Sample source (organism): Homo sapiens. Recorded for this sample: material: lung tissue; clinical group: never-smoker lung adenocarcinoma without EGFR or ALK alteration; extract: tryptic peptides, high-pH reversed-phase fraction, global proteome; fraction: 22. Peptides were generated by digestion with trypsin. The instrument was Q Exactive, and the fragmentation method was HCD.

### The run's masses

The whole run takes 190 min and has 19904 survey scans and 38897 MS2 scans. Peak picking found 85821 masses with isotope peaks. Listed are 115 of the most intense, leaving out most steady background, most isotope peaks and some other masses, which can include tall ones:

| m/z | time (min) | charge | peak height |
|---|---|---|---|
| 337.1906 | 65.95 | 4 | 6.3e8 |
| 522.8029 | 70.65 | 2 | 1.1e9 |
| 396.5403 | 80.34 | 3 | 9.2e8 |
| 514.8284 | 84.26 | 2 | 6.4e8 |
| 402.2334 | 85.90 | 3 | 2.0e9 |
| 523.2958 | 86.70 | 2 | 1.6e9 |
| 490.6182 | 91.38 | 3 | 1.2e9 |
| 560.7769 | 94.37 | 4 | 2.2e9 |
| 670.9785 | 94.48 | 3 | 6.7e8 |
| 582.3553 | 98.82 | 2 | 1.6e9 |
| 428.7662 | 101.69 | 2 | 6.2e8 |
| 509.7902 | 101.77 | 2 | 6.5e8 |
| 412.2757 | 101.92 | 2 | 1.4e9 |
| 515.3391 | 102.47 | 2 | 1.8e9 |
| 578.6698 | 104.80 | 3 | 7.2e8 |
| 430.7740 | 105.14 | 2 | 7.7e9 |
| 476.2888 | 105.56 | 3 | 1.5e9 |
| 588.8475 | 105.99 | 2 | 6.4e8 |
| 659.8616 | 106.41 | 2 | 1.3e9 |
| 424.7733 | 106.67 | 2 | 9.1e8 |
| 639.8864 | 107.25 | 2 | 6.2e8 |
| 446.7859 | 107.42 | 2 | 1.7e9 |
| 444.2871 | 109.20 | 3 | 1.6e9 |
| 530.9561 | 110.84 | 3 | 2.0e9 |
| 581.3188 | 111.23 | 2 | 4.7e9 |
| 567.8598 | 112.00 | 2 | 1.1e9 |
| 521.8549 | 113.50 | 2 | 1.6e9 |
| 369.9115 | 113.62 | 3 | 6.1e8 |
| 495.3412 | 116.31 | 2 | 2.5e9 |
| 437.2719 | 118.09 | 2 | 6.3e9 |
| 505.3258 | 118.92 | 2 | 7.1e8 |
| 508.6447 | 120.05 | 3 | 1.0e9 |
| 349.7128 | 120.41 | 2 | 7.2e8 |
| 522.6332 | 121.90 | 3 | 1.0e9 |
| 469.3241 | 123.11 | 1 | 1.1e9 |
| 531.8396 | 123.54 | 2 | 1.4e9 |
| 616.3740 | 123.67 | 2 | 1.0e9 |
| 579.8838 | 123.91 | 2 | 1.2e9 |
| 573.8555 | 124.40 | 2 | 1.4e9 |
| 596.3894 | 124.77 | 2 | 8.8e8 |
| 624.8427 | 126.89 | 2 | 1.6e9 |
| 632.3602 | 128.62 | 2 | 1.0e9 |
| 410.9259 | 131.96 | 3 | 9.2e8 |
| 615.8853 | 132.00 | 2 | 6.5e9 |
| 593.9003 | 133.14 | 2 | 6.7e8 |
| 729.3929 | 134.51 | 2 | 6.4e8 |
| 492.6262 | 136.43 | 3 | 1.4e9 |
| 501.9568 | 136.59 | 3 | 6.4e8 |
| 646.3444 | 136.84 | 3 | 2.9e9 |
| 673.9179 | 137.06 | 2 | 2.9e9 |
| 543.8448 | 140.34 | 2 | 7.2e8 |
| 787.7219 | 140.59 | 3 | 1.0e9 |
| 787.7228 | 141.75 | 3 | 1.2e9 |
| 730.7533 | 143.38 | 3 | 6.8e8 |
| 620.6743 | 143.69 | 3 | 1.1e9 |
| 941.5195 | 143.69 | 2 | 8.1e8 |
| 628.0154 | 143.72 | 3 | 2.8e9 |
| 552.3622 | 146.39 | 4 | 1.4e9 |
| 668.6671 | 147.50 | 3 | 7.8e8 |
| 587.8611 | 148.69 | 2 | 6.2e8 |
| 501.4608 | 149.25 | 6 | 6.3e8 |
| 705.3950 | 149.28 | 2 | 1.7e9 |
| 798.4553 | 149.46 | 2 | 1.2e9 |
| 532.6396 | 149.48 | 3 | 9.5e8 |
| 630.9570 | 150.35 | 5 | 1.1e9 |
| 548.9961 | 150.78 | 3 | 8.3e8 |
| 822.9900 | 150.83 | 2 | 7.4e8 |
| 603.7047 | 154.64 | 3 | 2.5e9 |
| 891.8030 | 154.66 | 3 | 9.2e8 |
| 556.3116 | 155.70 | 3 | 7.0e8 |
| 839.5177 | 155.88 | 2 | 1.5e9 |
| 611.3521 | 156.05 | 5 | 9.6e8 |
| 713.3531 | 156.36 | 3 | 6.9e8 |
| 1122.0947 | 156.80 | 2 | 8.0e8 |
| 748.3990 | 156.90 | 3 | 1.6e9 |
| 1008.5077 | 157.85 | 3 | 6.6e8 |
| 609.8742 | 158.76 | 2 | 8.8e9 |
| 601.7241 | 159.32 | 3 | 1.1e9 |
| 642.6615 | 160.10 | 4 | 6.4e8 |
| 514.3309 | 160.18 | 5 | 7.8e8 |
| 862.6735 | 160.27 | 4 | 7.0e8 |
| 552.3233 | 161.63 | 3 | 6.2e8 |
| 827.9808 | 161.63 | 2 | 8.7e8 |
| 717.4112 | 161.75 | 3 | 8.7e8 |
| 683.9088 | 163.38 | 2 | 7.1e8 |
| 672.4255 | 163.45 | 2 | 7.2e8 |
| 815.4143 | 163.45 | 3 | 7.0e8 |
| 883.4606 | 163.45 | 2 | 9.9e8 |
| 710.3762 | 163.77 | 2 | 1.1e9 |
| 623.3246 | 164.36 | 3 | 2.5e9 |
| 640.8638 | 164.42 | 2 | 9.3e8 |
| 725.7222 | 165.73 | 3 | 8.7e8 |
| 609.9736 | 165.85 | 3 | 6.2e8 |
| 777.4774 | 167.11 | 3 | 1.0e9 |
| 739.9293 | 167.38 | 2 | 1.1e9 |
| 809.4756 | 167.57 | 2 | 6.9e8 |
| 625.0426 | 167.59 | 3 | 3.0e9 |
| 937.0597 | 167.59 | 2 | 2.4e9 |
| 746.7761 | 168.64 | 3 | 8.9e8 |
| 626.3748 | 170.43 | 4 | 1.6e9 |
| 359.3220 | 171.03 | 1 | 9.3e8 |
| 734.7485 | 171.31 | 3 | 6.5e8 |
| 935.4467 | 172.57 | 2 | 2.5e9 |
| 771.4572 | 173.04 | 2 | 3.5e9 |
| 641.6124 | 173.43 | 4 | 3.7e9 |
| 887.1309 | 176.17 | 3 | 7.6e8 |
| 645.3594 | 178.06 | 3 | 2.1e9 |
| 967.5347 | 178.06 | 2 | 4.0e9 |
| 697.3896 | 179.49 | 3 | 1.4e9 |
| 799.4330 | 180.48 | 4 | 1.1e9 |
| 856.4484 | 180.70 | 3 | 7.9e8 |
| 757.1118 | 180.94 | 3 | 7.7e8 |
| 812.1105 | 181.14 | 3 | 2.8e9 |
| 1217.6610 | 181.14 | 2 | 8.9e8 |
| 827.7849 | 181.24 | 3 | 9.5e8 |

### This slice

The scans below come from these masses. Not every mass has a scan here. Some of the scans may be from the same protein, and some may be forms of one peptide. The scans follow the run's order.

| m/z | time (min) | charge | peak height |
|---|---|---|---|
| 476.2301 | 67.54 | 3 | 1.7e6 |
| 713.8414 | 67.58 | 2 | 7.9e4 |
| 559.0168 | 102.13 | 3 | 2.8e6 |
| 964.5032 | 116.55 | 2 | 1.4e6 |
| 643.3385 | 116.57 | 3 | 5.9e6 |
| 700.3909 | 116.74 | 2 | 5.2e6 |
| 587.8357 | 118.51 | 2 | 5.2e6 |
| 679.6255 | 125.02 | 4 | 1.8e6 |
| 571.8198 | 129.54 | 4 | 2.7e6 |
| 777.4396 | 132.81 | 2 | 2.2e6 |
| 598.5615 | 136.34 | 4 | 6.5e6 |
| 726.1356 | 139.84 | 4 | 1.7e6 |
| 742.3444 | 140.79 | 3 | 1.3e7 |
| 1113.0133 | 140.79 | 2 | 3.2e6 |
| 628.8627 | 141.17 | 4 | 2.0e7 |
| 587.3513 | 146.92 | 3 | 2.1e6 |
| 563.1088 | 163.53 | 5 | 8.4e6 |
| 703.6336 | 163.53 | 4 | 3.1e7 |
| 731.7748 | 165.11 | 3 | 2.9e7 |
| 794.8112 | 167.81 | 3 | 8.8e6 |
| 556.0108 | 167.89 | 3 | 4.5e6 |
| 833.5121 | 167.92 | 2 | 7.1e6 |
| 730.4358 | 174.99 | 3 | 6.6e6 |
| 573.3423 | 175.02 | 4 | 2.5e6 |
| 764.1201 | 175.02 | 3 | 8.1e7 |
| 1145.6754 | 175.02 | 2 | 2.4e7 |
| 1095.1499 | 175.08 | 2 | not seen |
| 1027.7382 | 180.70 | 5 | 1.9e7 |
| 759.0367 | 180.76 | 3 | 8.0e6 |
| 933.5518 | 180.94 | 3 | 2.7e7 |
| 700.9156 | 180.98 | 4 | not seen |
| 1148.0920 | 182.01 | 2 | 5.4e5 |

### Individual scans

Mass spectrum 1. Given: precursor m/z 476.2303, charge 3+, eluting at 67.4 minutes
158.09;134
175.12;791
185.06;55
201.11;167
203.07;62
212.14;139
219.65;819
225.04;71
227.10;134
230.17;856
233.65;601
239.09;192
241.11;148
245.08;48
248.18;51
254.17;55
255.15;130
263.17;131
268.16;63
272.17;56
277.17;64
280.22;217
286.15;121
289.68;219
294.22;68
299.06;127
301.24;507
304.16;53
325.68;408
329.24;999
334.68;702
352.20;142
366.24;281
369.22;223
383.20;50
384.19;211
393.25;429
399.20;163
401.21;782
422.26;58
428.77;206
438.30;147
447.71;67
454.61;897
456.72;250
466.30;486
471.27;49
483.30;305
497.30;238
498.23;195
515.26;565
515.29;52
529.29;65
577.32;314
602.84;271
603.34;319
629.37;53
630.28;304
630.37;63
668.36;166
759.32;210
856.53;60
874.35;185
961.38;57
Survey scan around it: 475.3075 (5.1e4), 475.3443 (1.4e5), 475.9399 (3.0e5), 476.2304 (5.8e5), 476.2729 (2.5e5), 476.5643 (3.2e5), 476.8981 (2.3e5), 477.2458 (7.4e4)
Leading candidate: (tmt)-VHSDEDNPER (very high, 99%)
Matched peaks: [(175.12, "y1"), (304.16, "y2"), (401.21, "y3"), (201.11, "y3^2"), (515.26, "y4"), (630.28, "y5"), (759.32, "y6"), (874.35, "y7"), (961.38, "y8"), (329.24, "b1"), (466.30, "b2"), (233.65, "b2^2"), (277.17, "b3^2"), (668.36, "b4"), (334.68, "b4^2"), (399.20, "b5^2"), (456.72, "b6^2"), (158.09, "y1-NH3"), (286.15, "y2-H2O"), (383.20, "y3-H2O"), (384.19, "y3-NH3"), (498.23, "y4-NH3"), (268.16, "b3-H2O^2"), (325.68, "b4-H2O^2"), (447.71, "b6-H2O^2"), (301.24, "a1"), (438.30, "a2"), (185.06, "internal SD-H2O"), (203.07, "internal SD"), (227.10, "internal PE"), (245.08, "internal DE"), (230.17, "intact tag")]

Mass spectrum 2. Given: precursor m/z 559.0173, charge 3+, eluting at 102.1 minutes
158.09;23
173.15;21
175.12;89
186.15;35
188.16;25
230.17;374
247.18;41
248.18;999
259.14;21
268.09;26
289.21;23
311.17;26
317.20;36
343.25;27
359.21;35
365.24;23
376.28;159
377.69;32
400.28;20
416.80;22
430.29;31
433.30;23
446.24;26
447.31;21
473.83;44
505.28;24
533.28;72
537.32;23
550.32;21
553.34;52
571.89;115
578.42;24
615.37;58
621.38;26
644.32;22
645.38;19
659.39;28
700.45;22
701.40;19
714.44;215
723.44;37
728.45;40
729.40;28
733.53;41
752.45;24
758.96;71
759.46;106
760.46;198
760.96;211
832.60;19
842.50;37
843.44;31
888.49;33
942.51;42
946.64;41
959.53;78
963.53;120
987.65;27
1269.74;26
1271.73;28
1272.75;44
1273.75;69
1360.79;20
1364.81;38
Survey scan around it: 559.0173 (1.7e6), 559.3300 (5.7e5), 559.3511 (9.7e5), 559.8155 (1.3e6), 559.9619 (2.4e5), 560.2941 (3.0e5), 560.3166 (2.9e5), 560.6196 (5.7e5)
Leading candidate: (tmt)-EIQQ(deam)GGVK(tmt)K(tmt) (very low, 35%); or (tmt)-EIQ(deam)QGGVK(tmt)K(tmt) (very low, 20%); or another sequence or form (low, 45%)
Matched peaks, assuming the first: [(376.28, "y1"), (733.53, "y2"), (832.60, "y3"), (416.80, "y3^2"), (946.64, "y5"), (473.83, "y5^2"), (359.21, "b1"), (729.40, "b4"), (843.44, "b6"), (942.51, "b7"), (701.40, "a4"), (553.34, "precursor-NH3^3"), (230.17, "intact tag")]

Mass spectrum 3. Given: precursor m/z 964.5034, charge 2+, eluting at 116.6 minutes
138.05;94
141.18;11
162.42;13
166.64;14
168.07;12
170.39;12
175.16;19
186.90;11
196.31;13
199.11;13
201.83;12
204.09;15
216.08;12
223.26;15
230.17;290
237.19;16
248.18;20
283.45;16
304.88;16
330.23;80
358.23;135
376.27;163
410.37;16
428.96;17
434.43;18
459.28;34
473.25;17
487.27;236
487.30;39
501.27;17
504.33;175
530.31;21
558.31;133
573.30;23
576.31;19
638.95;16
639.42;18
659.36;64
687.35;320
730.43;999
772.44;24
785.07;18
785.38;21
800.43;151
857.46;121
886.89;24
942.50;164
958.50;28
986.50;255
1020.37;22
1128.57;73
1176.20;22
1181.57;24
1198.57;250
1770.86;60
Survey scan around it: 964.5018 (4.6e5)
Leading candidate: (tmt)-QEAELGEPDPEQK(tmt) (very high, 99%)
Matched peaks: [(376.27, "y1"), (504.33, "y2"), (730.43, "y4"), (942.50, "y6"), (1128.57, "y8"), (358.23, "b1"), (487.27, "b2"), (558.31, "b3"), (687.35, "b4"), (800.43, "b5"), (857.46, "b6"), (986.50, "b7"), (1198.57, "b9"), (487.30, "y2-NH3"), (330.23, "a1"), (459.28, "a2"), (530.31, "a3"), (659.36, "a4"), (772.44, "a5"), (958.50, "a7"), (230.17, "intact tag")]

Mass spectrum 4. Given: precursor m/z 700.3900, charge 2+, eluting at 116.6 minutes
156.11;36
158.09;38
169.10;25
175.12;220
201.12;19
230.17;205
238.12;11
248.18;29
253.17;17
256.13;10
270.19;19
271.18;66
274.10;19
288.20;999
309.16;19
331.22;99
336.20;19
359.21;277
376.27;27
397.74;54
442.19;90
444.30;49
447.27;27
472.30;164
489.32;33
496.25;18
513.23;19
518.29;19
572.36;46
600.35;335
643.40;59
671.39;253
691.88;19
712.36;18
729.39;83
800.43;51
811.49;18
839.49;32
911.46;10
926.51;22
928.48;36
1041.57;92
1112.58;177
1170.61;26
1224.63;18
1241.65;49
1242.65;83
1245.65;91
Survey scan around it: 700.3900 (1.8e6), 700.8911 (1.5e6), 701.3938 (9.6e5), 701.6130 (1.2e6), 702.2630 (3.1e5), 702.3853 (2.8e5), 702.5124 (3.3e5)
Leading candidate: (tmt)-EIQAPASADIR (very high, 99%)
Matched peaks: [(175.12, "y1"), (288.20, "y2"), (729.39, "y7"), (800.43, "y8"), (928.48, "y9"), (1041.57, "y10"), (359.21, "b1"), (472.30, "b2"), (600.35, "b3"), (671.39, "b4"), (839.49, "b6"), (926.51, "b7"), (1112.58, "b9"), (158.09, "y1-NH3"), (270.19, "y2-H2O"), (271.18, "y2-NH3"), (712.36, "y7-NH3"), (911.46, "y9-NH3"), (331.22, "a1"), (444.30, "a2"), (572.36, "a3"), (643.40, "a4"), (811.49, "a6"), (691.88, "precursor-NH3^2"), (169.10, "internal AP"), (238.12, "internal PAS-H2O"), (256.13, "internal PAS"), (274.10, "internal SAD"), (442.19, "internal PASAD"), (230.17, "intact tag")]

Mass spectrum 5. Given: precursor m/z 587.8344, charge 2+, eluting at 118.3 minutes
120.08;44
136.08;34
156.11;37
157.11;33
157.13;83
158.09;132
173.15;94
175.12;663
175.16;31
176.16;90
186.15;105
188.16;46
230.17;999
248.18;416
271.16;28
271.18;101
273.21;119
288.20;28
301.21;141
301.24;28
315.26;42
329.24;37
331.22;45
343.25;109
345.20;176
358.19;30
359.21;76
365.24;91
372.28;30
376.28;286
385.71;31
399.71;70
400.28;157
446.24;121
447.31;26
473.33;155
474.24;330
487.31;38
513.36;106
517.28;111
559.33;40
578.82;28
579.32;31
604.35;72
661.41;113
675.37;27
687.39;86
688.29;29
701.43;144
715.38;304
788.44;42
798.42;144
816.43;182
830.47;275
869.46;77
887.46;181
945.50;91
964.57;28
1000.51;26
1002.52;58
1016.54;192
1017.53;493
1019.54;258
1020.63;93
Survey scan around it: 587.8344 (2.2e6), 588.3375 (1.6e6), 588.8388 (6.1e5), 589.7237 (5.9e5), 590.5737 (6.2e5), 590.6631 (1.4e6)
Leading candidate: (tmt)-DELQTALR (very high, 99%)
Matched peaks: [(175.12, "y1"), (288.20, "y2"), (701.43, "y6"), (830.47, "y7"), (345.20, "b1"), (474.24, "b2"), (715.38, "b4"), (816.43, "b5"), (887.46, "b6"), (157.11, "y1-H2O"), (158.09, "y1-NH3"), (271.18, "y2-NH3"), (798.42, "b5-H2O"), (869.46, "b6-H2O"), (446.24, "a2"), (559.33, "a3"), (687.39, "a4"), (788.44, "a5"), (579.32, "precursor-NH3^2"), (230.17, "intact tag")]

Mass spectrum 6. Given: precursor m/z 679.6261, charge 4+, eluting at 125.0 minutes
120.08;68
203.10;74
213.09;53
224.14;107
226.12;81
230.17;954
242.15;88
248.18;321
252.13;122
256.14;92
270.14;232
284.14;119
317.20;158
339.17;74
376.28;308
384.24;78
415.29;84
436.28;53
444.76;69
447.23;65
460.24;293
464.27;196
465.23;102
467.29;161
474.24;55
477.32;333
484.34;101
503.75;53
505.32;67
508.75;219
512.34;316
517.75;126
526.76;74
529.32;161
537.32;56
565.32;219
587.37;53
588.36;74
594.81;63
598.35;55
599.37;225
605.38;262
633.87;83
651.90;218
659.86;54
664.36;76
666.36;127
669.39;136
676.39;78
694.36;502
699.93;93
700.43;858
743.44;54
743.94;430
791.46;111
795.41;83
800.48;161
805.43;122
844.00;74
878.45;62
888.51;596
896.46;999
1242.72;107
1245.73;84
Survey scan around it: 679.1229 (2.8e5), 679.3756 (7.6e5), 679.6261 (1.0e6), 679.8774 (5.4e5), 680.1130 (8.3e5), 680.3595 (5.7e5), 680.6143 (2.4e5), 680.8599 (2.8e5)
Leading candidate: (tmt)-SFTETM(ox)SSLSPGK(tmt)PWQTK(tmt) (high, 90%)
Matched peaks: [(376.28, "y1"), (477.32, "y2"), (605.38, "y3"), (791.46, "y4"), (888.51, "y5"), (444.76, "y5^2"), (651.90, "y7^2"), (700.43, "y8^2"), (467.29, "y8^3"), (743.94, "y9^2"), (800.48, "y10^2"), (844.00, "y11^2"), (317.20, "b1"), (464.27, "b2"), (565.32, "b3"), (694.36, "b4"), (795.41, "b5"), (587.37, "y3-H2O"), (588.36, "y3-NH3"), (878.45, "b6-CH4SO"), (436.28, "a2"), (537.32, "a3"), (666.36, "a4"), (256.14, "internal PW-CO"), (284.14, "internal PW"), (415.29, "internal GK(tmt)"), (512.34, "internal PGK(tmt)"), (599.37, "internal SPGK(tmt)"), (120.08, "immonium F"), (230.17, "intact tag")]

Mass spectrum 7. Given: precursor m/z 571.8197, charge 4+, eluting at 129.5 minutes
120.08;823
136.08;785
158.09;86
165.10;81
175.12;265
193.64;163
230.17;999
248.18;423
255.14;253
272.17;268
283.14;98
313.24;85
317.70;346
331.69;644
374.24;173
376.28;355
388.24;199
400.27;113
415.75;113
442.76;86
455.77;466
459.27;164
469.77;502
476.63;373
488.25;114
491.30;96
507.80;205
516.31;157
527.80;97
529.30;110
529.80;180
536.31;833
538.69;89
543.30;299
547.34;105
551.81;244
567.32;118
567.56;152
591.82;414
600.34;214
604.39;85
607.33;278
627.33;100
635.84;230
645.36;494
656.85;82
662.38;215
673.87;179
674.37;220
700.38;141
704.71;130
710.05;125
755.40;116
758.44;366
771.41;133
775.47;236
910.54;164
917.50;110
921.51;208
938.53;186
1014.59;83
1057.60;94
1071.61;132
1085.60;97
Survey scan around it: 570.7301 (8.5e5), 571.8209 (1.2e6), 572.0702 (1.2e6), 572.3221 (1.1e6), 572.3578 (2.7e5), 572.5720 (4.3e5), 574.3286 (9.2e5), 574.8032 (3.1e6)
Leading candidate: (tmt)-RFELYFQGPSSNK(tmt)PR (very high, 99%)
Matched peaks: [(175.12, "y1"), (272.17, "y2"), (415.75, "y5^2"), (459.27, "y6^2"), (1014.59, "y7"), (507.80, "y7^2"), (1071.61, "y8"), (536.31, "y8^2"), (600.34, "y9^2"), (673.87, "y10^2"), (755.40, "y11^2"), (193.64, "b1^2"), (662.38, "b3"), (331.69, "b3^2"), (775.47, "b4"), (388.24, "b4^2"), (938.53, "b5"), (469.77, "b5^2"), (1085.60, "b6"), (543.30, "b6^2"), (607.33, "b7^2"), (635.84, "b8^2"), (158.09, "y1-NH3"), (255.14, "y2-NH3"), (527.80, "y8-NH3^2"), (591.82, "y9-NH3^2"), (516.31, "b2-NH3"), (645.36, "b3-NH3"), (758.44, "b4-NH3"), (921.51, "b5-NH3"), (627.33, "b8-NH3^2"), (910.54, "a5"), (1057.60, "a6"), (567.32, "precursor-H2O^4"), (567.56, "precursor-NH3^4"), (120.08, "immonium F"), (136.08, "immonium Y"), (230.17, "intact tag"), (674.37, "y10^2+i")]

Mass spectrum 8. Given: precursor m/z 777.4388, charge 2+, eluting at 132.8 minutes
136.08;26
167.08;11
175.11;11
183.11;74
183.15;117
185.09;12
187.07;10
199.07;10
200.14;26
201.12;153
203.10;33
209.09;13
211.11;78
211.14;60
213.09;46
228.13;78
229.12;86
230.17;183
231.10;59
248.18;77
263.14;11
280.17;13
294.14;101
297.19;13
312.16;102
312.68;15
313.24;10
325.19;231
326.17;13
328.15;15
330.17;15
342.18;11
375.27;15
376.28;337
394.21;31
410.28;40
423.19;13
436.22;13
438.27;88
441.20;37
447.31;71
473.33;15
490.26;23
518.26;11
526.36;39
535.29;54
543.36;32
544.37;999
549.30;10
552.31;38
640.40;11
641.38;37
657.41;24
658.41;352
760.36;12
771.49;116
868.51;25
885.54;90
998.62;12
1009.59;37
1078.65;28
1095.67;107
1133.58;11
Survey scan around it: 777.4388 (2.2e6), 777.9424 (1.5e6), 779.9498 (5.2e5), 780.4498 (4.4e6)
Leading candidate: EVTEPLNLNPAK(tmt) (very high, 99%)
Matched peaks: [(376.28, "y1"), (447.31, "y2"), (544.37, "y3"), (658.41, "y4"), (771.49, "y5"), (885.54, "y6"), (998.62, "y7"), (1095.67, "y8"), (229.12, "b2"), (330.17, "b3"), (526.36, "y3-H2O"), (640.40, "y4-H2O"), (641.38, "y4-NH3"), (868.51, "y6-NH3"), (1078.65, "y8-NH3"), (211.11, "b2-H2O"), (312.16, "b3-H2O"), (441.20, "b4-H2O"), (201.12, "a2"), (183.15, "internal PL-CO"), (200.14, "internal LN-CO"), (203.10, "internal TE-CO"), (211.14, "internal PL"), (213.09, "internal TE-H2O"), (228.13, "internal LN"), (231.10, "internal TE"), (325.19, "internal PLN"), (328.15, "internal TEP"), (342.18, "internal NLN"), (438.27, "internal PLNL"), (552.31, "internal PLNLN"), (230.17, "intact tag")]

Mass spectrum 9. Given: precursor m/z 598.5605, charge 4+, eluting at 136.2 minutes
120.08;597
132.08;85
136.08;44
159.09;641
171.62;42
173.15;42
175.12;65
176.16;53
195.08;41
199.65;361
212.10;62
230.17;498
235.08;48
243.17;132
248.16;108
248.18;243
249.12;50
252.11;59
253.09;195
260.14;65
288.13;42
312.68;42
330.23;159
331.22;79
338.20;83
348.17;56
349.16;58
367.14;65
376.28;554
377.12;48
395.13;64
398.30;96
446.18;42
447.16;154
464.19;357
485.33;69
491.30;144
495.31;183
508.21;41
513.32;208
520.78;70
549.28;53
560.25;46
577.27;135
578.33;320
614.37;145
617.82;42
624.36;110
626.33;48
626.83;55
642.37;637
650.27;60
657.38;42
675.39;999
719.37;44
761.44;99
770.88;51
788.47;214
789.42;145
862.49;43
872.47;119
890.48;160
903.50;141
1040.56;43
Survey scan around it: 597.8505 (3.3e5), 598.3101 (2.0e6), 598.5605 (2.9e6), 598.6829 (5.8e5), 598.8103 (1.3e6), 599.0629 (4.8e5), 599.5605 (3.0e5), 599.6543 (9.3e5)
Leading candidate: (tmt)-M(ox)ISEFTWPNHDLPSDK(tmt) (high, 90%)
Matched peaks: [(376.28, "y1"), (491.30, "y2"), (578.33, "y3"), (675.39, "y4"), (338.20, "y4^2"), (788.47, "y5"), (903.50, "y6"), (1040.56, "y7"), (520.78, "y7^2"), (626.33, "y9^2"), (719.37, "y10^2"), (657.38, "y4-H2O"), (617.82, "y9-NH3^2"), (513.32, "b3-CH4SO"), (642.37, "b4-CH4SO"), (890.48, "b6-CH4SO"), (212.10, "internal PN"), (249.12, "internal FT"), (252.11, "internal NH"), (253.09, "internal HD"), (260.14, "internal TW-CO"), (288.13, "internal TW"), (349.16, "internal PNH"), (367.14, "internal NHD"), (464.19, "internal PNHD"), (577.27, "internal PNHDL"), (120.08, "immonium F"), (159.09, "immonium W"), (230.17, "intact tag"), (626.83, "y9^2+i")]

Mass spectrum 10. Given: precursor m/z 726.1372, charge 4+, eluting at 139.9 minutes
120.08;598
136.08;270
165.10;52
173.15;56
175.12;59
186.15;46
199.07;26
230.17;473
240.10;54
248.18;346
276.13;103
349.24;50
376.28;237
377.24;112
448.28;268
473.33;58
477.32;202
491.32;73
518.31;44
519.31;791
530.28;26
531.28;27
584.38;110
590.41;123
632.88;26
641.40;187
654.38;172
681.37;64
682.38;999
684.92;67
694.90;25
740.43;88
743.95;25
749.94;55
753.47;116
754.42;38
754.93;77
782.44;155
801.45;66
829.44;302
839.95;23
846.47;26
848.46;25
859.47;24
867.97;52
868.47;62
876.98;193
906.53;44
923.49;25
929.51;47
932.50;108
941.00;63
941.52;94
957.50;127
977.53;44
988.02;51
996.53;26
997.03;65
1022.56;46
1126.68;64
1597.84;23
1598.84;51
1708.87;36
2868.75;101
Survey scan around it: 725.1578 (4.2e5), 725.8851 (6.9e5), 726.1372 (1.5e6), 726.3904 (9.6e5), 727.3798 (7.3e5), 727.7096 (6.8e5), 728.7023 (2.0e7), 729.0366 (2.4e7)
Leading candidate: (tmt)-FAAYFQQGDM(ox)ESNGK(tmt)YITK(tmt) (high, 90%)
Matched peaks: [(376.28, "y1"), (477.32, "y2"), (590.41, "y3"), (753.47, "y4"), (584.38, "y6^2"), (641.40, "y7^2"), (684.92, "y8^2"), (377.24, "b1"), (448.28, "b2"), (519.31, "b3"), (682.38, "b4"), (829.44, "b5"), (957.50, "b6"), (632.88, "y7-NH3^2"), (740.43, "y9-H2O^2"), (349.24, "a1"), (491.32, "a3"), (654.38, "a4"), (801.45, "a5"), (929.51, "a6"), (276.13, "internal FQ"), (120.08, "immonium F"), (136.08, "immonium Y"), (230.17, "intact tag")]

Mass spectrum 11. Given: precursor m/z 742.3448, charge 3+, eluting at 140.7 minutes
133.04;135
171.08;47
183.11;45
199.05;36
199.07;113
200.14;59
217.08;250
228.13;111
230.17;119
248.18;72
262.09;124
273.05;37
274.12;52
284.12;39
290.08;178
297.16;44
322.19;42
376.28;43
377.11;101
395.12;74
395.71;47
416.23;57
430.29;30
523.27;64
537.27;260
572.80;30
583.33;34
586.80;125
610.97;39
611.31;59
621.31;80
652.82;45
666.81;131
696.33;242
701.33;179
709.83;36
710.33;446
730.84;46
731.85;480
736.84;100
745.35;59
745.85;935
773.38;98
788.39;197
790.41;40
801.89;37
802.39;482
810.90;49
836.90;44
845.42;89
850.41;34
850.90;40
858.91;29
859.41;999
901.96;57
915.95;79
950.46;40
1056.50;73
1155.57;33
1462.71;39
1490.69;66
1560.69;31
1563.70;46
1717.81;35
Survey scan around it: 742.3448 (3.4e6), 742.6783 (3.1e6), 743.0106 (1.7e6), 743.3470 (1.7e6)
Leading candidate: (tmt)-GEMSRPGEVC(cam)SALNLC(cam)ES (very high, 99%)
Matched peaks: [(395.12, "y3"), (416.23, "b2"), (790.41, "b5"), (395.71, "b5^2"), (537.27, "b8^2"), (586.80, "b9^2"), (666.81, "b10^2"), (710.33, "b11^2"), (1490.69, "b12"), (745.85, "b12^2"), (802.39, "b13^2"), (1717.81, "b14"), (859.41, "b14^2"), (915.95, "b15^2"), (217.08, "y2-H2O"), (377.11, "y3-H2O"), (773.38, "b5-NH3"), (1056.50, "b8-NH3"), (1155.57, "b9-NH3"), (701.33, "b11-H2O^2"), (736.84, "b12-H2O^2"), (850.41, "b14-H2O^2"), (850.90, "b14-NH3^2"), (1462.71, "a12"), (200.14, "internal LN-CO"), (228.13, "internal LN"), (262.09, "internal C(cam)E-CO"), (274.12, "internal LC(cam)"), (284.12, "internal PGE"), (290.08, "internal C(cam)E"), (133.04, "immonium C(cam)"), (230.17, "intact tag")]

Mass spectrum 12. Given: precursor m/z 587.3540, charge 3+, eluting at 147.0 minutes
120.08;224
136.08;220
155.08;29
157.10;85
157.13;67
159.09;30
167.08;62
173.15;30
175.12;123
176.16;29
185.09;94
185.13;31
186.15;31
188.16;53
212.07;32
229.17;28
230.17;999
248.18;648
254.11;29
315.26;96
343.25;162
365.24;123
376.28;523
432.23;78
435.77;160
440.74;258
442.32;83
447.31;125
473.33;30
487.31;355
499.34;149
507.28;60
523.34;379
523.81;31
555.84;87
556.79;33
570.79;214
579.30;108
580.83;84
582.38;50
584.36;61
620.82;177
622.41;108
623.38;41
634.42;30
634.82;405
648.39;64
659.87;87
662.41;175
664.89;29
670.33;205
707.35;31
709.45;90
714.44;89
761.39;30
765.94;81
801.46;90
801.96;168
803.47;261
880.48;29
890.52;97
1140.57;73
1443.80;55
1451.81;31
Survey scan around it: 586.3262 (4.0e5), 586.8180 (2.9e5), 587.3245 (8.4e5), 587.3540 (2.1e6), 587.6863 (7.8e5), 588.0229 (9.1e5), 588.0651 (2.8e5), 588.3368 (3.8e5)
Leading candidate: (tmt)-LVGYLDRNLE(-h2o)K(tmt) (high, 90%)
Matched peaks: [(376.28, "y1"), (487.31, "y2"), (714.44, "y4"), (435.77, "y5^2"), (659.87, "y9^2"), (343.25, "b1"), (442.32, "b2"), (499.34, "b3"), (662.41, "b4"), (890.52, "b6"), (523.81, "b7^2"), (580.83, "b8^2"), (582.38, "y3-H2O"), (315.26, "a1"), (634.42, "a4"), (136.08, "immonium Y"), (230.17, "intact tag")]

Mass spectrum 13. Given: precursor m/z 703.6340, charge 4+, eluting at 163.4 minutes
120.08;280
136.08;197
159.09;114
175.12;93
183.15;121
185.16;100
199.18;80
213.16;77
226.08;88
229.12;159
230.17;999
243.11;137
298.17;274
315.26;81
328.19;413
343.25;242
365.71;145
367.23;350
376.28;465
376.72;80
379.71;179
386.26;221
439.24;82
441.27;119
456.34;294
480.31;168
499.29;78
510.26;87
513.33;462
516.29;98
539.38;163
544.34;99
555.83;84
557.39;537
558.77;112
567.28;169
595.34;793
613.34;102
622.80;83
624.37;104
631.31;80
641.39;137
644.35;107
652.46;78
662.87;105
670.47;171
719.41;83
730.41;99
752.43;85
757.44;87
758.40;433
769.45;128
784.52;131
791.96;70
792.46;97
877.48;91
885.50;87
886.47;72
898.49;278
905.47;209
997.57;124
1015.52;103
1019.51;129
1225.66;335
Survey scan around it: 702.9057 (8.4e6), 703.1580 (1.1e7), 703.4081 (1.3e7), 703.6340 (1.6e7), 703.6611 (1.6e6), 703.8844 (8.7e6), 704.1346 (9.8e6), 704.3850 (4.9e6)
Leading candidate: (tmt)-HIDYFNNQIIVDLVEQQHK(tmt) (very high, 99%)
Matched peaks: [(376.28, "y1"), (513.33, "y2"), (641.39, "y3"), (769.45, "y4"), (898.49, "y5"), (997.57, "y6"), (499.29, "y6^2"), (555.83, "y7^2"), (613.34, "y8^2"), (662.87, "y9^2"), (719.41, "y10^2"), (367.23, "b1"), (480.31, "b2"), (595.34, "b3"), (298.17, "b3^2"), (758.40, "b4"), (379.71, "b4^2"), (905.47, "b5"), (1019.51, "b6"), (510.26, "b6^2"), (567.28, "b7^2"), (631.31, "b8^2"), (624.37, "y3-NH3"), (752.43, "y4-NH3"), (376.72, "y4-NH3^2"), (558.77, "b7-NH3^2"), (622.80, "b8-NH3^2"), (730.41, "a4"), (877.48, "a5"), (185.16, "internal IV-CO"), (213.16, "internal IV"), (229.12, "internal ID"), (243.11, "internal NQ"), (328.19, "internal IVD"), (441.27, "internal IIVD"), (120.08, "immonium F"), (136.08, "immonium Y"), (230.17, "intact tag")]
Apparently also in the isolation window: (tmt)-LITINQQWK(tmt)PIEELQNVQR/4 at m/z 702.91, with y1 175.12, b2 456.34, y4 516.29, b3 557.39, y5 644.35, b4 670.47, y6 757.44, b5 784.52, y7 886.47, y8 1015.52, y10 1225.66

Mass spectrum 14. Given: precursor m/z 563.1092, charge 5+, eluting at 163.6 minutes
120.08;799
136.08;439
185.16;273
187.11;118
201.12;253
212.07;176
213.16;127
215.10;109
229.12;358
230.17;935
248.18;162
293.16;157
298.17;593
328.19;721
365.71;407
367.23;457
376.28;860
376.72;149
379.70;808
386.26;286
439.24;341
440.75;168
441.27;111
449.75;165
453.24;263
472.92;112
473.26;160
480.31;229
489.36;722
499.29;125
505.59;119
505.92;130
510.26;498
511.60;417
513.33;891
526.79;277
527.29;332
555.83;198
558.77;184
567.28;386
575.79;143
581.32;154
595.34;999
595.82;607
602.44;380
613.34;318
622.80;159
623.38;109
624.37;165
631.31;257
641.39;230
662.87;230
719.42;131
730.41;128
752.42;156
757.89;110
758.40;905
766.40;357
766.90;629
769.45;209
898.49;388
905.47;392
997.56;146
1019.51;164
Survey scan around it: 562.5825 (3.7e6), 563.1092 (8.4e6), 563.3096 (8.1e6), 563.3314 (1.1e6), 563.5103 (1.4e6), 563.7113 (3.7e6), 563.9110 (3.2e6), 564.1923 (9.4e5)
Same neutral mass as scan 13, at another charge and at about the same time. The peaks in common include that scan's y4, y5, y6, y6^2, y7^2, y8^2, y9^2 and y10^2.
Leading candidate: (tmt)-HIDYFNNQIIVDLVEQQHK(tmt) (very high, 99%)
Matched peaks: [(376.28, "y1"), (513.33, "y2"), (641.39, "y3"), (769.45, "y4"), (898.49, "y5"), (449.75, "y5^2"), (997.56, "y6"), (499.29, "y6^2"), (555.83, "y7^2"), (613.34, "y8^2"), (662.87, "y9^2"), (719.42, "y10^2"), (367.23, "b1"), (480.31, "b2"), (595.34, "b3"), (298.17, "b3^2"), (758.40, "b4"), (379.70, "b4^2"), (905.47, "b5"), (453.24, "b5^2"), (1019.51, "b6"), (510.26, "b6^2"), (567.28, "b7^2"), (631.31, "b8^2"), (623.38, "y3-H2O"), (624.37, "y3-NH3"), (752.42, "y4-NH3"), (376.72, "y4-NH3^2"), (440.75, "y5-H2O^2"), (558.77, "b7-NH3^2"), (622.80, "b8-NH3^2"), (730.41, "a4"), (185.16, "internal IV-CO"), (187.11, "internal VD-CO"), (201.12, "internal ID-CO"), (213.16, "internal IV"), (215.10, "internal VD"), (229.12, "internal ID"), (328.19, "internal IVD"), (441.27, "internal IIVD"), (120.08, "immonium F"), (136.08, "immonium Y"), (230.17, "intact tag")]

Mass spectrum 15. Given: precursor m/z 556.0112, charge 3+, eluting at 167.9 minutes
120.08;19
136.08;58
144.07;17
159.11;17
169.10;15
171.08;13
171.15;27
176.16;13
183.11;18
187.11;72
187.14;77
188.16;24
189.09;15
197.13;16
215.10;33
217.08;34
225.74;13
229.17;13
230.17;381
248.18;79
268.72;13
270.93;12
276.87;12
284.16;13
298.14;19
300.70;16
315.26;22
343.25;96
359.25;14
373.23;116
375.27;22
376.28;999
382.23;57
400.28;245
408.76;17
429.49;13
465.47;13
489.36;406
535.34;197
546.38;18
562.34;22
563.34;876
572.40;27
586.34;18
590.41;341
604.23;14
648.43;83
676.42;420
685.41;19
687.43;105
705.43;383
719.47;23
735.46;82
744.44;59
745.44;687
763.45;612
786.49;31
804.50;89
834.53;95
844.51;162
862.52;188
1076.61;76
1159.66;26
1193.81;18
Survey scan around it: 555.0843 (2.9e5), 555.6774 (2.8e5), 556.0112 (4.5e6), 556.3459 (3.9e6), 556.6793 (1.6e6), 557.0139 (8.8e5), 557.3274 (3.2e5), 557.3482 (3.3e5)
Leading candidate: (tmt)-LGYISVVDTLK(tmt) (very high, 99%)
Matched peaks: [(376.28, "y1"), (489.36, "y2"), (590.41, "y3"), (705.43, "y4"), (804.50, "y5"), (343.25, "b1"), (400.28, "b2"), (563.34, "b3"), (676.42, "b4"), (763.45, "b5"), (862.52, "b6"), (1076.61, "b8"), (359.25, "y1-NH3"), (572.40, "y3-H2O"), (687.43, "y4-H2O"), (786.49, "y5-H2O"), (745.44, "b5-H2O"), (844.51, "b6-H2O"), (1159.66, "b9-H2O"), (315.26, "a1"), (535.34, "a3"), (648.43, "a4"), (735.46, "a5"), (834.53, "a6"), (159.11, "internal SV-CO"), (169.10, "internal SV-H2O"), (187.11, "internal SV"), (189.09, "internal DT-CO"), (215.10, "internal VD"), (217.08, "internal DT"), (136.08, "immonium Y"), (230.17, "intact tag")]

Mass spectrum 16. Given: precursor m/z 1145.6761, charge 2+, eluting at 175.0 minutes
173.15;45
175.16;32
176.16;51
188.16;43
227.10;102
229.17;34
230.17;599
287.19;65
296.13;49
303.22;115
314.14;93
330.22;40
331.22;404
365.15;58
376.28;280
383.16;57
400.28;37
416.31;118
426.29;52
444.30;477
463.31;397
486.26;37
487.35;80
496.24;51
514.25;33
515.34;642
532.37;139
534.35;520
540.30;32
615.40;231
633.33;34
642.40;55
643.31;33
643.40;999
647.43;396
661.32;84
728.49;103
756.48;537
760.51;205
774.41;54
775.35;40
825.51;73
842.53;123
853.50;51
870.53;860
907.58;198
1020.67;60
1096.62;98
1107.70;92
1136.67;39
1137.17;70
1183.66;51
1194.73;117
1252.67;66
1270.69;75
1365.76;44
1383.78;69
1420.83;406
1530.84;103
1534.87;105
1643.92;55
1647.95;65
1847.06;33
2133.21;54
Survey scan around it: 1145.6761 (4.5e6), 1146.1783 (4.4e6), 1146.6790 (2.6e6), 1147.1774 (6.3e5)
Leading candidate: (tmt)-TLAQLNPESSLFIIASK(tmt) (very high, 99%)
Matched peaks: [(376.28, "y1"), (463.31, "y2"), (534.35, "y3"), (647.43, "y4"), (760.51, "y5"), (907.58, "y6"), (1020.67, "y7"), (1107.70, "y8"), (1194.73, "y9"), (1420.83, "y11"), (1534.87, "y12"), (1647.95, "y13"), (1847.06, "y15"), (331.22, "b1"), (444.30, "b2"), (515.34, "b3"), (643.40, "b4"), (756.48, "b5"), (870.53, "b6"), (1096.62, "b8"), (1183.66, "b9"), (1270.69, "b10"), (1383.78, "b11"), (1530.84, "b12"), (1643.92, "b13"), (426.29, "b2-H2O"), (853.50, "b6-NH3"), (1252.67, "b10-H2O"), (1365.76, "b11-H2O"), (303.22, "a1"), (416.31, "a2"), (487.35, "a3"), (615.40, "a4"), (728.49, "a5"), (842.53, "a6"), (1136.67, "precursor-H2O^2"), (1137.17, "precursor-NH3^2"), (227.10, "internal PE"), (296.13, "internal PES-H2O"), (314.14, "internal PES"), (514.25, "internal PESSL"), (661.32, "internal PESSLF"), (230.17, "intact tag")]

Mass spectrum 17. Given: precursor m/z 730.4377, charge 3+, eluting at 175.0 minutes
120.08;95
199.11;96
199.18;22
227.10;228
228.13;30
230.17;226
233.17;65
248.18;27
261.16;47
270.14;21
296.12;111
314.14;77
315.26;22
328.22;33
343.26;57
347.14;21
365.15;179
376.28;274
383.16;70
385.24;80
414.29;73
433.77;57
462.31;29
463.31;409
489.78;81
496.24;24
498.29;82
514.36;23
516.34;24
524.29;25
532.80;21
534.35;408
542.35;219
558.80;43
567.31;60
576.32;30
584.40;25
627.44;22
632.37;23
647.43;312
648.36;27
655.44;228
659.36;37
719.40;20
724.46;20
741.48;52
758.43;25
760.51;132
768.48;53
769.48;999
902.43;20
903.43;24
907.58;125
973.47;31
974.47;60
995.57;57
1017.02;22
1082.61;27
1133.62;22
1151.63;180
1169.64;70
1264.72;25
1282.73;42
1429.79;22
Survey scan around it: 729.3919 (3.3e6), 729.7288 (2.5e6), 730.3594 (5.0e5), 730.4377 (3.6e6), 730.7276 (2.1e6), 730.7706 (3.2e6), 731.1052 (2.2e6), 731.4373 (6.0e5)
Against scan 16, this peptide measures about 101.05 Da lighter. The peaks in common include scan 16's y1, y2, y3, y4, y5 and y6. Moved by the same mass: scan 16's b2 to 343.26 (b1 here), b3 to 414.29 (b2 here), b4 to 542.35 (b3 here), b5 to 655.44 (b4 here), b6 to 769.48 (b5 here).
Leading candidate: (tmt)-LAQLNPESSLFIIASK(tmt) (very high, 99%)
Matched peaks: [(376.28, "y1"), (463.31, "y2"), (534.35, "y3"), (647.43, "y4"), (760.51, "y5"), (907.58, "y6"), (343.26, "b1"), (414.29, "b2"), (542.35, "b3"), (655.44, "b4"), (769.48, "b5"), (995.57, "b7"), (1082.61, "b8"), (1169.64, "b9"), (1282.73, "b10"), (1429.79, "b11"), (516.34, "y3-H2O"), (1151.63, "b9-H2O"), (1264.72, "b10-H2O"), (315.26, "a1"), (514.36, "a3"), (627.44, "a4"), (741.48, "a5"), (199.11, "internal PE-CO"), (227.10, "internal PE"), (228.13, "internal LN"), (233.17, "internal LF-CO"), (261.16, "internal LF"), (296.12, "internal PES-H2O"), (314.14, "internal PES"), (385.24, "internal IIAS"), (120.08, "immonium F"), (230.17, "intact tag")]

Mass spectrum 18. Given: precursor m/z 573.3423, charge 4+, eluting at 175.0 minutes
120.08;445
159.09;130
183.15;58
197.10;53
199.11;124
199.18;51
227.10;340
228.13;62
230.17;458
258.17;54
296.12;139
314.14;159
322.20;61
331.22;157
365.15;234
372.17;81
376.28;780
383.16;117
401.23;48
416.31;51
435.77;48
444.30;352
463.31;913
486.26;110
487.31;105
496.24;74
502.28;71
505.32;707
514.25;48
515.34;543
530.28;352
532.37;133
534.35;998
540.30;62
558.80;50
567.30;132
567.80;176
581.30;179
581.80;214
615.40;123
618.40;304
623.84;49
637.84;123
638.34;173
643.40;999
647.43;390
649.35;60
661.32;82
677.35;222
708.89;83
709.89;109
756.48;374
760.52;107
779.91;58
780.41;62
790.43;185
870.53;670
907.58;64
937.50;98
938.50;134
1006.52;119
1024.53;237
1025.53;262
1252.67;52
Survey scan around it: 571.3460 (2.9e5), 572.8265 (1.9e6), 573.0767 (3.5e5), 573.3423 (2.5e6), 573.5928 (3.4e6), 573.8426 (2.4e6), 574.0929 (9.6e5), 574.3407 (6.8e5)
The same neutral mass as scan 16, at another charge and at about the same time. Recurring here: scan 16's b5, b6, y1, y2, y3, y4, y5 and y6.
Leading candidate: (tmt)-TLAQLNPESSLFIIASK(tmt) (very high, 99%)
Matched peaks: [(376.28, "y1"), (463.31, "y2"), (534.35, "y3"), (647.43, "y4"), (760.52, "y5"), (907.58, "y6"), (331.22, "b1"), (444.30, "b2"), (515.34, "b3"), (643.40, "b4"), (756.48, "b5"), (870.53, "b6"), (1252.67, "b10-H2O"), (416.31, "a2"), (615.40, "a4"), (199.11, "internal PE-CO"), (227.10, "internal PE"), (228.13, "internal LN"), (296.12, "internal PES-H2O"), (314.14, "internal PES"), (514.25, "internal PESSL"), (661.32, "internal PESSLF"), (120.08, "immonium F"), (230.17, "intact tag")]

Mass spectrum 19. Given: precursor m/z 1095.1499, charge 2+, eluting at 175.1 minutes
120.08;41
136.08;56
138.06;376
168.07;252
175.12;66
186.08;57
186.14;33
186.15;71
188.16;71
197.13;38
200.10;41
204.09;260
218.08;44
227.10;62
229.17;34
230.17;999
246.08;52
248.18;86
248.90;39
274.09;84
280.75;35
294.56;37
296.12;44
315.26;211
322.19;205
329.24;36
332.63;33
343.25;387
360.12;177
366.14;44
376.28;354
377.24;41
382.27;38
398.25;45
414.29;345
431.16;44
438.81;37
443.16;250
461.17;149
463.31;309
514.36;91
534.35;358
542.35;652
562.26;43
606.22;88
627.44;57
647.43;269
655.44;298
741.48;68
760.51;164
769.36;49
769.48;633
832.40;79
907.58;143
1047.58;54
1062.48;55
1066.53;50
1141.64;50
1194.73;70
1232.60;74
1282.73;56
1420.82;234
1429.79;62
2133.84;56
Same neutral mass as scan 17, in a different charge state and at about the same time. Recurring here: scan 17's b10, b11, y1, y2, y3, y4, y5 and y6.
Leading candidate: (tmt)-LAQLNPESSLFIIASK(tmt) (very high, 99%)
Matched peaks: [(376.28, "y1"), (463.31, "y2"), (534.35, "y3"), (647.43, "y4"), (760.51, "y5"), (907.58, "y6"), (1194.73, "y9"), (1420.82, "y11"), (343.25, "b1"), (414.29, "b2"), (542.35, "b3"), (655.44, "b4"), (769.48, "b5"), (1282.73, "b10"), (1429.79, "b11"), (315.26, "a1"), (514.36, "a3"), (627.44, "a4"), (741.48, "a5"), (200.10, "internal AQ"), (227.10, "internal PE"), (120.08, "immonium F"), (230.17, "intact tag")]

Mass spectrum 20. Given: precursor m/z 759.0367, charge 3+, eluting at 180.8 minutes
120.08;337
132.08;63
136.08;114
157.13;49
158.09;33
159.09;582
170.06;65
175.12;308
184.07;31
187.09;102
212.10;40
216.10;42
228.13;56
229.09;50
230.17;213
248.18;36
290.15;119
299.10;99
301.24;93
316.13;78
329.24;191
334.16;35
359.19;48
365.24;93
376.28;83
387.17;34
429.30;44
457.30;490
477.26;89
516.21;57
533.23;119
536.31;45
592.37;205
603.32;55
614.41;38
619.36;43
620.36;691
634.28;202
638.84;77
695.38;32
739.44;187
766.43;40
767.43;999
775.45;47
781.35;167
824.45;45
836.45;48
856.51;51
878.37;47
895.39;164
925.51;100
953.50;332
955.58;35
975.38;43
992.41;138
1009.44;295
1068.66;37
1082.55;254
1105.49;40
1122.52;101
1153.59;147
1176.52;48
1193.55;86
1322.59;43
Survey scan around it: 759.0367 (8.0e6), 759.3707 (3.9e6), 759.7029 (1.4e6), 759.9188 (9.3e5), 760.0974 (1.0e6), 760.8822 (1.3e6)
Leading candidate: (tmt)-VQYFWEALNNFTNEDR (very high, 99%)
Matched peaks: [(175.12, "y1"), (290.15, "y2"), (533.23, "y4"), (634.28, "y5"), (781.35, "y6"), (895.39, "y7"), (1009.44, "y8"), (1122.52, "y9"), (1193.55, "y10"), (1322.59, "y11"), (329.24, "b1"), (457.30, "b2"), (620.36, "b3"), (767.43, "b4"), (953.50, "b5"), (1082.55, "b6"), (1153.59, "b7"), (158.09, "y1-NH3"), (516.21, "y4-NH3"), (878.37, "y7-NH3"), (992.41, "y8-NH3"), (1105.49, "y9-NH3"), (1176.52, "y10-NH3"), (301.24, "a1"), (429.30, "a2"), (592.37, "a3"), (739.44, "a4"), (925.51, "a5"), (216.10, "internal TN"), (228.13, "internal LN"), (229.09, "internal NN"), (316.13, "internal WE"), (334.16, "internal FW"), (387.17, "internal WEA"), (120.08, "immonium F"), (136.08, "immonium Y"), (159.09, "immonium W"), (230.17, "intact tag")]

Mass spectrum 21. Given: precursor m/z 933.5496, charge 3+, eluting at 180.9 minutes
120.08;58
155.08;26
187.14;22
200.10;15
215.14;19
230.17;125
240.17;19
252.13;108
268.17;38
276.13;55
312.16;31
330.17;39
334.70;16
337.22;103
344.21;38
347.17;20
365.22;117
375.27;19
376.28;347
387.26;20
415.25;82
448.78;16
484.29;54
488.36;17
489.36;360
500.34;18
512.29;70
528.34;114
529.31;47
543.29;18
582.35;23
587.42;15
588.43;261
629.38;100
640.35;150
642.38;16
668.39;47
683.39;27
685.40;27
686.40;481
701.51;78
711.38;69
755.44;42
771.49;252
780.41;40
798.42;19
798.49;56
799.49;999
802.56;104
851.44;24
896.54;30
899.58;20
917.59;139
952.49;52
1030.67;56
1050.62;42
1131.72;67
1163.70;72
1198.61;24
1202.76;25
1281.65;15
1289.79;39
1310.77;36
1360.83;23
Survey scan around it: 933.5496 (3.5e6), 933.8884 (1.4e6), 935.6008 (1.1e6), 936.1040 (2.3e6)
Leading candidate: (tmt)-NALTGLPPGLFQASATLDTLVLK(tmt) (very high, 99%)
Matched peaks: [(376.28, "y1"), (489.36, "y2"), (588.43, "y3"), (701.51, "y4"), (802.56, "y5"), (917.59, "y6"), (1030.67, "y7"), (1131.72, "y8"), (1202.76, "y9"), (1289.79, "y10"), (1360.83, "y11"), (344.21, "b1"), (415.25, "b2"), (528.34, "b3"), (629.38, "b4"), (686.40, "b5"), (799.49, "b6"), (896.54, "b7"), (1050.62, "b9"), (1163.70, "b10"), (1310.77, "b11"), (899.58, "y6-H2O"), (668.39, "b5-H2O"), (387.26, "a2"), (500.34, "a3"), (771.49, "a6"), (155.08, "internal PG"), (187.14, "internal LT-CO"), (200.10, "internal QA"), (215.14, "internal LT"), (252.13, "internal PPG"), (268.17, "internal GLP"), (276.13, "internal FQ"), (312.16, "internal TLD-H2O"), (330.17, "internal TLD"), (347.17, "internal FQA"), (365.22, "internal GLPP"), (512.29, "internal PPGLF"), (543.29, "internal PGLFQ"), (640.35, "internal PPGLFQ"), (120.08, "immonium F"), (230.17, "intact tag")]

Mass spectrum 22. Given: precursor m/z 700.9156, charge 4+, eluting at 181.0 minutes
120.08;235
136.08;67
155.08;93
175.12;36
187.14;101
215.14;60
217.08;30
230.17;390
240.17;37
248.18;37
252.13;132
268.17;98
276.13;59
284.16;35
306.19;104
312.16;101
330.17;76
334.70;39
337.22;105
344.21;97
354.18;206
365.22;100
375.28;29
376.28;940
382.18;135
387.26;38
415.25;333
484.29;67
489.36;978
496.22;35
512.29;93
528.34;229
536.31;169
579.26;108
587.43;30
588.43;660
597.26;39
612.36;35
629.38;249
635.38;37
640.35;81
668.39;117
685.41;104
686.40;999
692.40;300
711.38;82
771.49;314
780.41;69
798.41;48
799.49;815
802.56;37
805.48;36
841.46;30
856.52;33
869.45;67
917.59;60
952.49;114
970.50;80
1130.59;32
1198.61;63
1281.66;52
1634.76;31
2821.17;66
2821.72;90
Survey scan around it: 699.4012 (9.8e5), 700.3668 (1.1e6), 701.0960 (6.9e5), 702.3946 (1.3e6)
Leading candidate: (tmt)-NALTGLPPGLFQASATLDTLVLK(tmt) via the M+2 peak (high, 90%); or (tmt)-NALTGLPPGLFQ(deam)ASATLDTLVLK(tmt) via the M+1 peak (very low, 5%)
Matched peaks, assuming the first: [(376.28, "y1"), (489.36, "y2"), (588.43, "y3"), (802.56, "y5"), (917.59, "y6"), (344.21, "b1"), (415.25, "b2"), (528.34, "b3"), (629.38, "b4"), (686.40, "b5"), (799.49, "b6"), (612.36, "b4-NH3"), (668.39, "b5-H2O"), (387.26, "a2"), (771.49, "a6"), (155.08, "internal PG"), (187.14, "internal LT-CO"), (215.14, "internal LT"), (217.08, "internal DT"), (252.13, "internal PPG"), (268.17, "internal GLP"), (276.13, "internal FQ"), (312.16, "internal TLD-H2O"), (330.17, "internal TLD"), (365.22, "internal GLPP"), (512.29, "internal PPGLF"), (640.35, "internal PPGLFQ"), (120.08, "immonium F"), (230.17, "intact tag")]

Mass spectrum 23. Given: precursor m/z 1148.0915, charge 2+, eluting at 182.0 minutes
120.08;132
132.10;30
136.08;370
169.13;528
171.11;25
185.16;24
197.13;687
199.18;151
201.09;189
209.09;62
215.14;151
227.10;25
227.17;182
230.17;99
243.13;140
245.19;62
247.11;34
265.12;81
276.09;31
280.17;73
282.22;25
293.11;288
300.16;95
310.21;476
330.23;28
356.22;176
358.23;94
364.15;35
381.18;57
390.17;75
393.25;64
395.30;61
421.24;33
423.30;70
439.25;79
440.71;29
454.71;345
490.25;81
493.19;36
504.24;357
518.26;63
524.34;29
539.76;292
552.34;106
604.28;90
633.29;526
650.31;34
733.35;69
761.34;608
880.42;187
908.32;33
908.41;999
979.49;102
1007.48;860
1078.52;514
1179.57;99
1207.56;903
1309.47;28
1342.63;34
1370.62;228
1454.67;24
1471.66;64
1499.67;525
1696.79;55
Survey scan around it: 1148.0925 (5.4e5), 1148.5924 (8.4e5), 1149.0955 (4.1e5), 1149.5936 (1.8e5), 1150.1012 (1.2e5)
Leading candidate: (tmt)-QC(cam)DQFVAEYEPVLIEIL (very high, 99%)
Matched peaks: [(132.10, "y1"), (245.19, "y2"), (358.23, "b1"), (518.26, "b2"), (633.29, "b3"), (761.34, "b4"), (908.41, "b5"), (1007.48, "b6"), (1078.52, "b7"), (1207.56, "b8"), (1370.62, "b9"), (1499.67, "b10"), (227.17, "y2-H2O"), (356.22, "y3-H2O"), (330.23, "a1"), (733.35, "a4"), (880.42, "a5"), (979.49, "a6"), (1179.57, "a8"), (1342.63, "a9"), (1471.66, "a10"), (169.13, "internal PV-CO"), (171.11, "internal VA"), (197.13, "internal PV"), (201.09, "internal AE"), (209.09, "internal EP-H2O"), (215.14, "internal IE-CO"), (227.10, "internal EP"), (243.13, "internal IE"), (265.12, "internal EY-CO"), (293.11, "internal EY"), (300.16, "internal VAE"), (310.21, "internal PVL"), (364.15, "internal AEY"), (390.17, "internal YEP"), (423.30, "internal PVLI"), (439.25, "internal EPVL"), (493.19, "internal AEYE"), (552.34, "internal PVLIE"), (120.08, "immonium F"), (136.08, "immonium Y"), (230.17, "intact tag")]

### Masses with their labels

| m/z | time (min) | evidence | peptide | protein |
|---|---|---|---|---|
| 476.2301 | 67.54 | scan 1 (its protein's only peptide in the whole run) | (tmt)-VHSDEDNPER | LYRM9 (rests on one peptide) |
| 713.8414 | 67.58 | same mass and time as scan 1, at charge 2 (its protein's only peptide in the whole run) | (tmt)-VHSDEDNPER | LYRM9 (rests on one peptide) |
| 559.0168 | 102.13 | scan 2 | (tmt)-EIQQ(deam)GGVK(tmt)K(tmt) (only a guess) | ANK3, if the peptide is right |
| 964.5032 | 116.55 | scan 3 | (tmt)-QEAELGEPDPEQK(tmt) | MPRIP |
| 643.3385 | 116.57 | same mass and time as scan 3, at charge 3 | (tmt)-QEAELGEPDPEQK(tmt) | MPRIP |
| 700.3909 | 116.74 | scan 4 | (tmt)-EIQAPASADIR | RRP9 |
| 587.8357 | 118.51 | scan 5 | (tmt)-DELQTALR | MPRIP |
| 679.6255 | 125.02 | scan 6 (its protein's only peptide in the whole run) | (tmt)-SFTETM(ox)SSLSPGK(tmt)PWQTK(tmt) | MYG1 (rests on one peptide) |
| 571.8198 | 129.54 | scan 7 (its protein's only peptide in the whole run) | (tmt)-RFELYFQGPSSNK(tmt)PR | MCM7 (rests on one peptide) |
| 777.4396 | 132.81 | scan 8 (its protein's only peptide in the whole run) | EVTEPLNLNPAK(tmt) | CMAS (rests on one peptide) |
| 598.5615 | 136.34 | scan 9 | (tmt)-M(ox)ISEFTWPNHDLPSDK(tmt) | MYO1D |
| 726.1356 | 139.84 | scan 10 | (tmt)-FAAYFQQGDM(ox)ESNGK(tmt)YITK(tmt) | GPI |
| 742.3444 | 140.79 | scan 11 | (tmt)-GEMSRPGEVC(cam)SALNLC(cam)ES | PSAP |
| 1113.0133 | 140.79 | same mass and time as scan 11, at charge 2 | (tmt)-GEMSRPGEVC(cam)SALNLC(cam)ES | PSAP |
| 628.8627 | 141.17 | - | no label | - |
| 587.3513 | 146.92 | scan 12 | (tmt)-LVGYLDRNLE(-h2o)K(tmt) | PSAP |
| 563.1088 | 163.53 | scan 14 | (tmt)-HIDYFNNQIIVDLVEQQHK(tmt) | MYO1D |
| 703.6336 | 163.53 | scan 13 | (tmt)-HIDYFNNQIIVDLVEQQHK(tmt) | MYO1D |
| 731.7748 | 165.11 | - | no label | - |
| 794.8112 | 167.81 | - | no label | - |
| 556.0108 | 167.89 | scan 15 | (tmt)-LGYISVVDTLK(tmt) | ANK3 (or a close relative) |
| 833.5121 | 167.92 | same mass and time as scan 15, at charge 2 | (tmt)-LGYISVVDTLK(tmt) | ANK3 (or a close relative) |
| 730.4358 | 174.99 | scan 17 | (tmt)-LAQLNPESSLFIIASK(tmt) | GPI |
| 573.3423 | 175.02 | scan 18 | (tmt)-TLAQLNPESSLFIIASK(tmt) | GPI |
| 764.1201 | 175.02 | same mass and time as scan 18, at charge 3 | (tmt)-TLAQLNPESSLFIIASK(tmt) | GPI |
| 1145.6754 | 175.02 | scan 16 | (tmt)-TLAQLNPESSLFIIASK(tmt) | GPI |
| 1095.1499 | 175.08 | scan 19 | (tmt)-LAQLNPESSLFIIASK(tmt) | GPI |
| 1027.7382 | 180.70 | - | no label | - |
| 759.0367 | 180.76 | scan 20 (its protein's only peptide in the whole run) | (tmt)-VQYFWEALNNFTNEDR | HECTD3 (rests on one peptide) |
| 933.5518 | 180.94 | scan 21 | (tmt)-NALTGLPPGLFQASATLDTLVLK(tmt) | LRG1 |
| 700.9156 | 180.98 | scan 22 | (tmt)-NALTGLPPGLFQASATLDTLVLK(tmt) via the M+2 peak | LRG1 |
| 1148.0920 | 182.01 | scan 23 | (tmt)-QC(cam)DQFVAEYEPVLIEIL | PSAP |

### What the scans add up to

- Scans 3 and 5: 2 peptides of Myosin phosphatase Rho-interacting protein (MPRIP, Q6WCQ1). These scans cover residues 515-527 and 925-932 of its 1025 residues.
- Scans 9, 13 and 14: 2 peptides of Unconventional myosin-Id (MYO1D, O94832). These scans cover residues 432-450 and 641-656 of its 1006 residues.
- Scans 10, 16, 17, 18 and 19: 3 peptides of Glucose-6-phosphate isomerase (GPI, P06744). These scans cover residues 195-211 and 348-366 of its 558 residues.
- Scans 11, 12 and 23: 3 peptides of Prosaposin (PSAP, P07602). These scans cover residues 123-140, 415-425 and 450-466 of its 524 residues.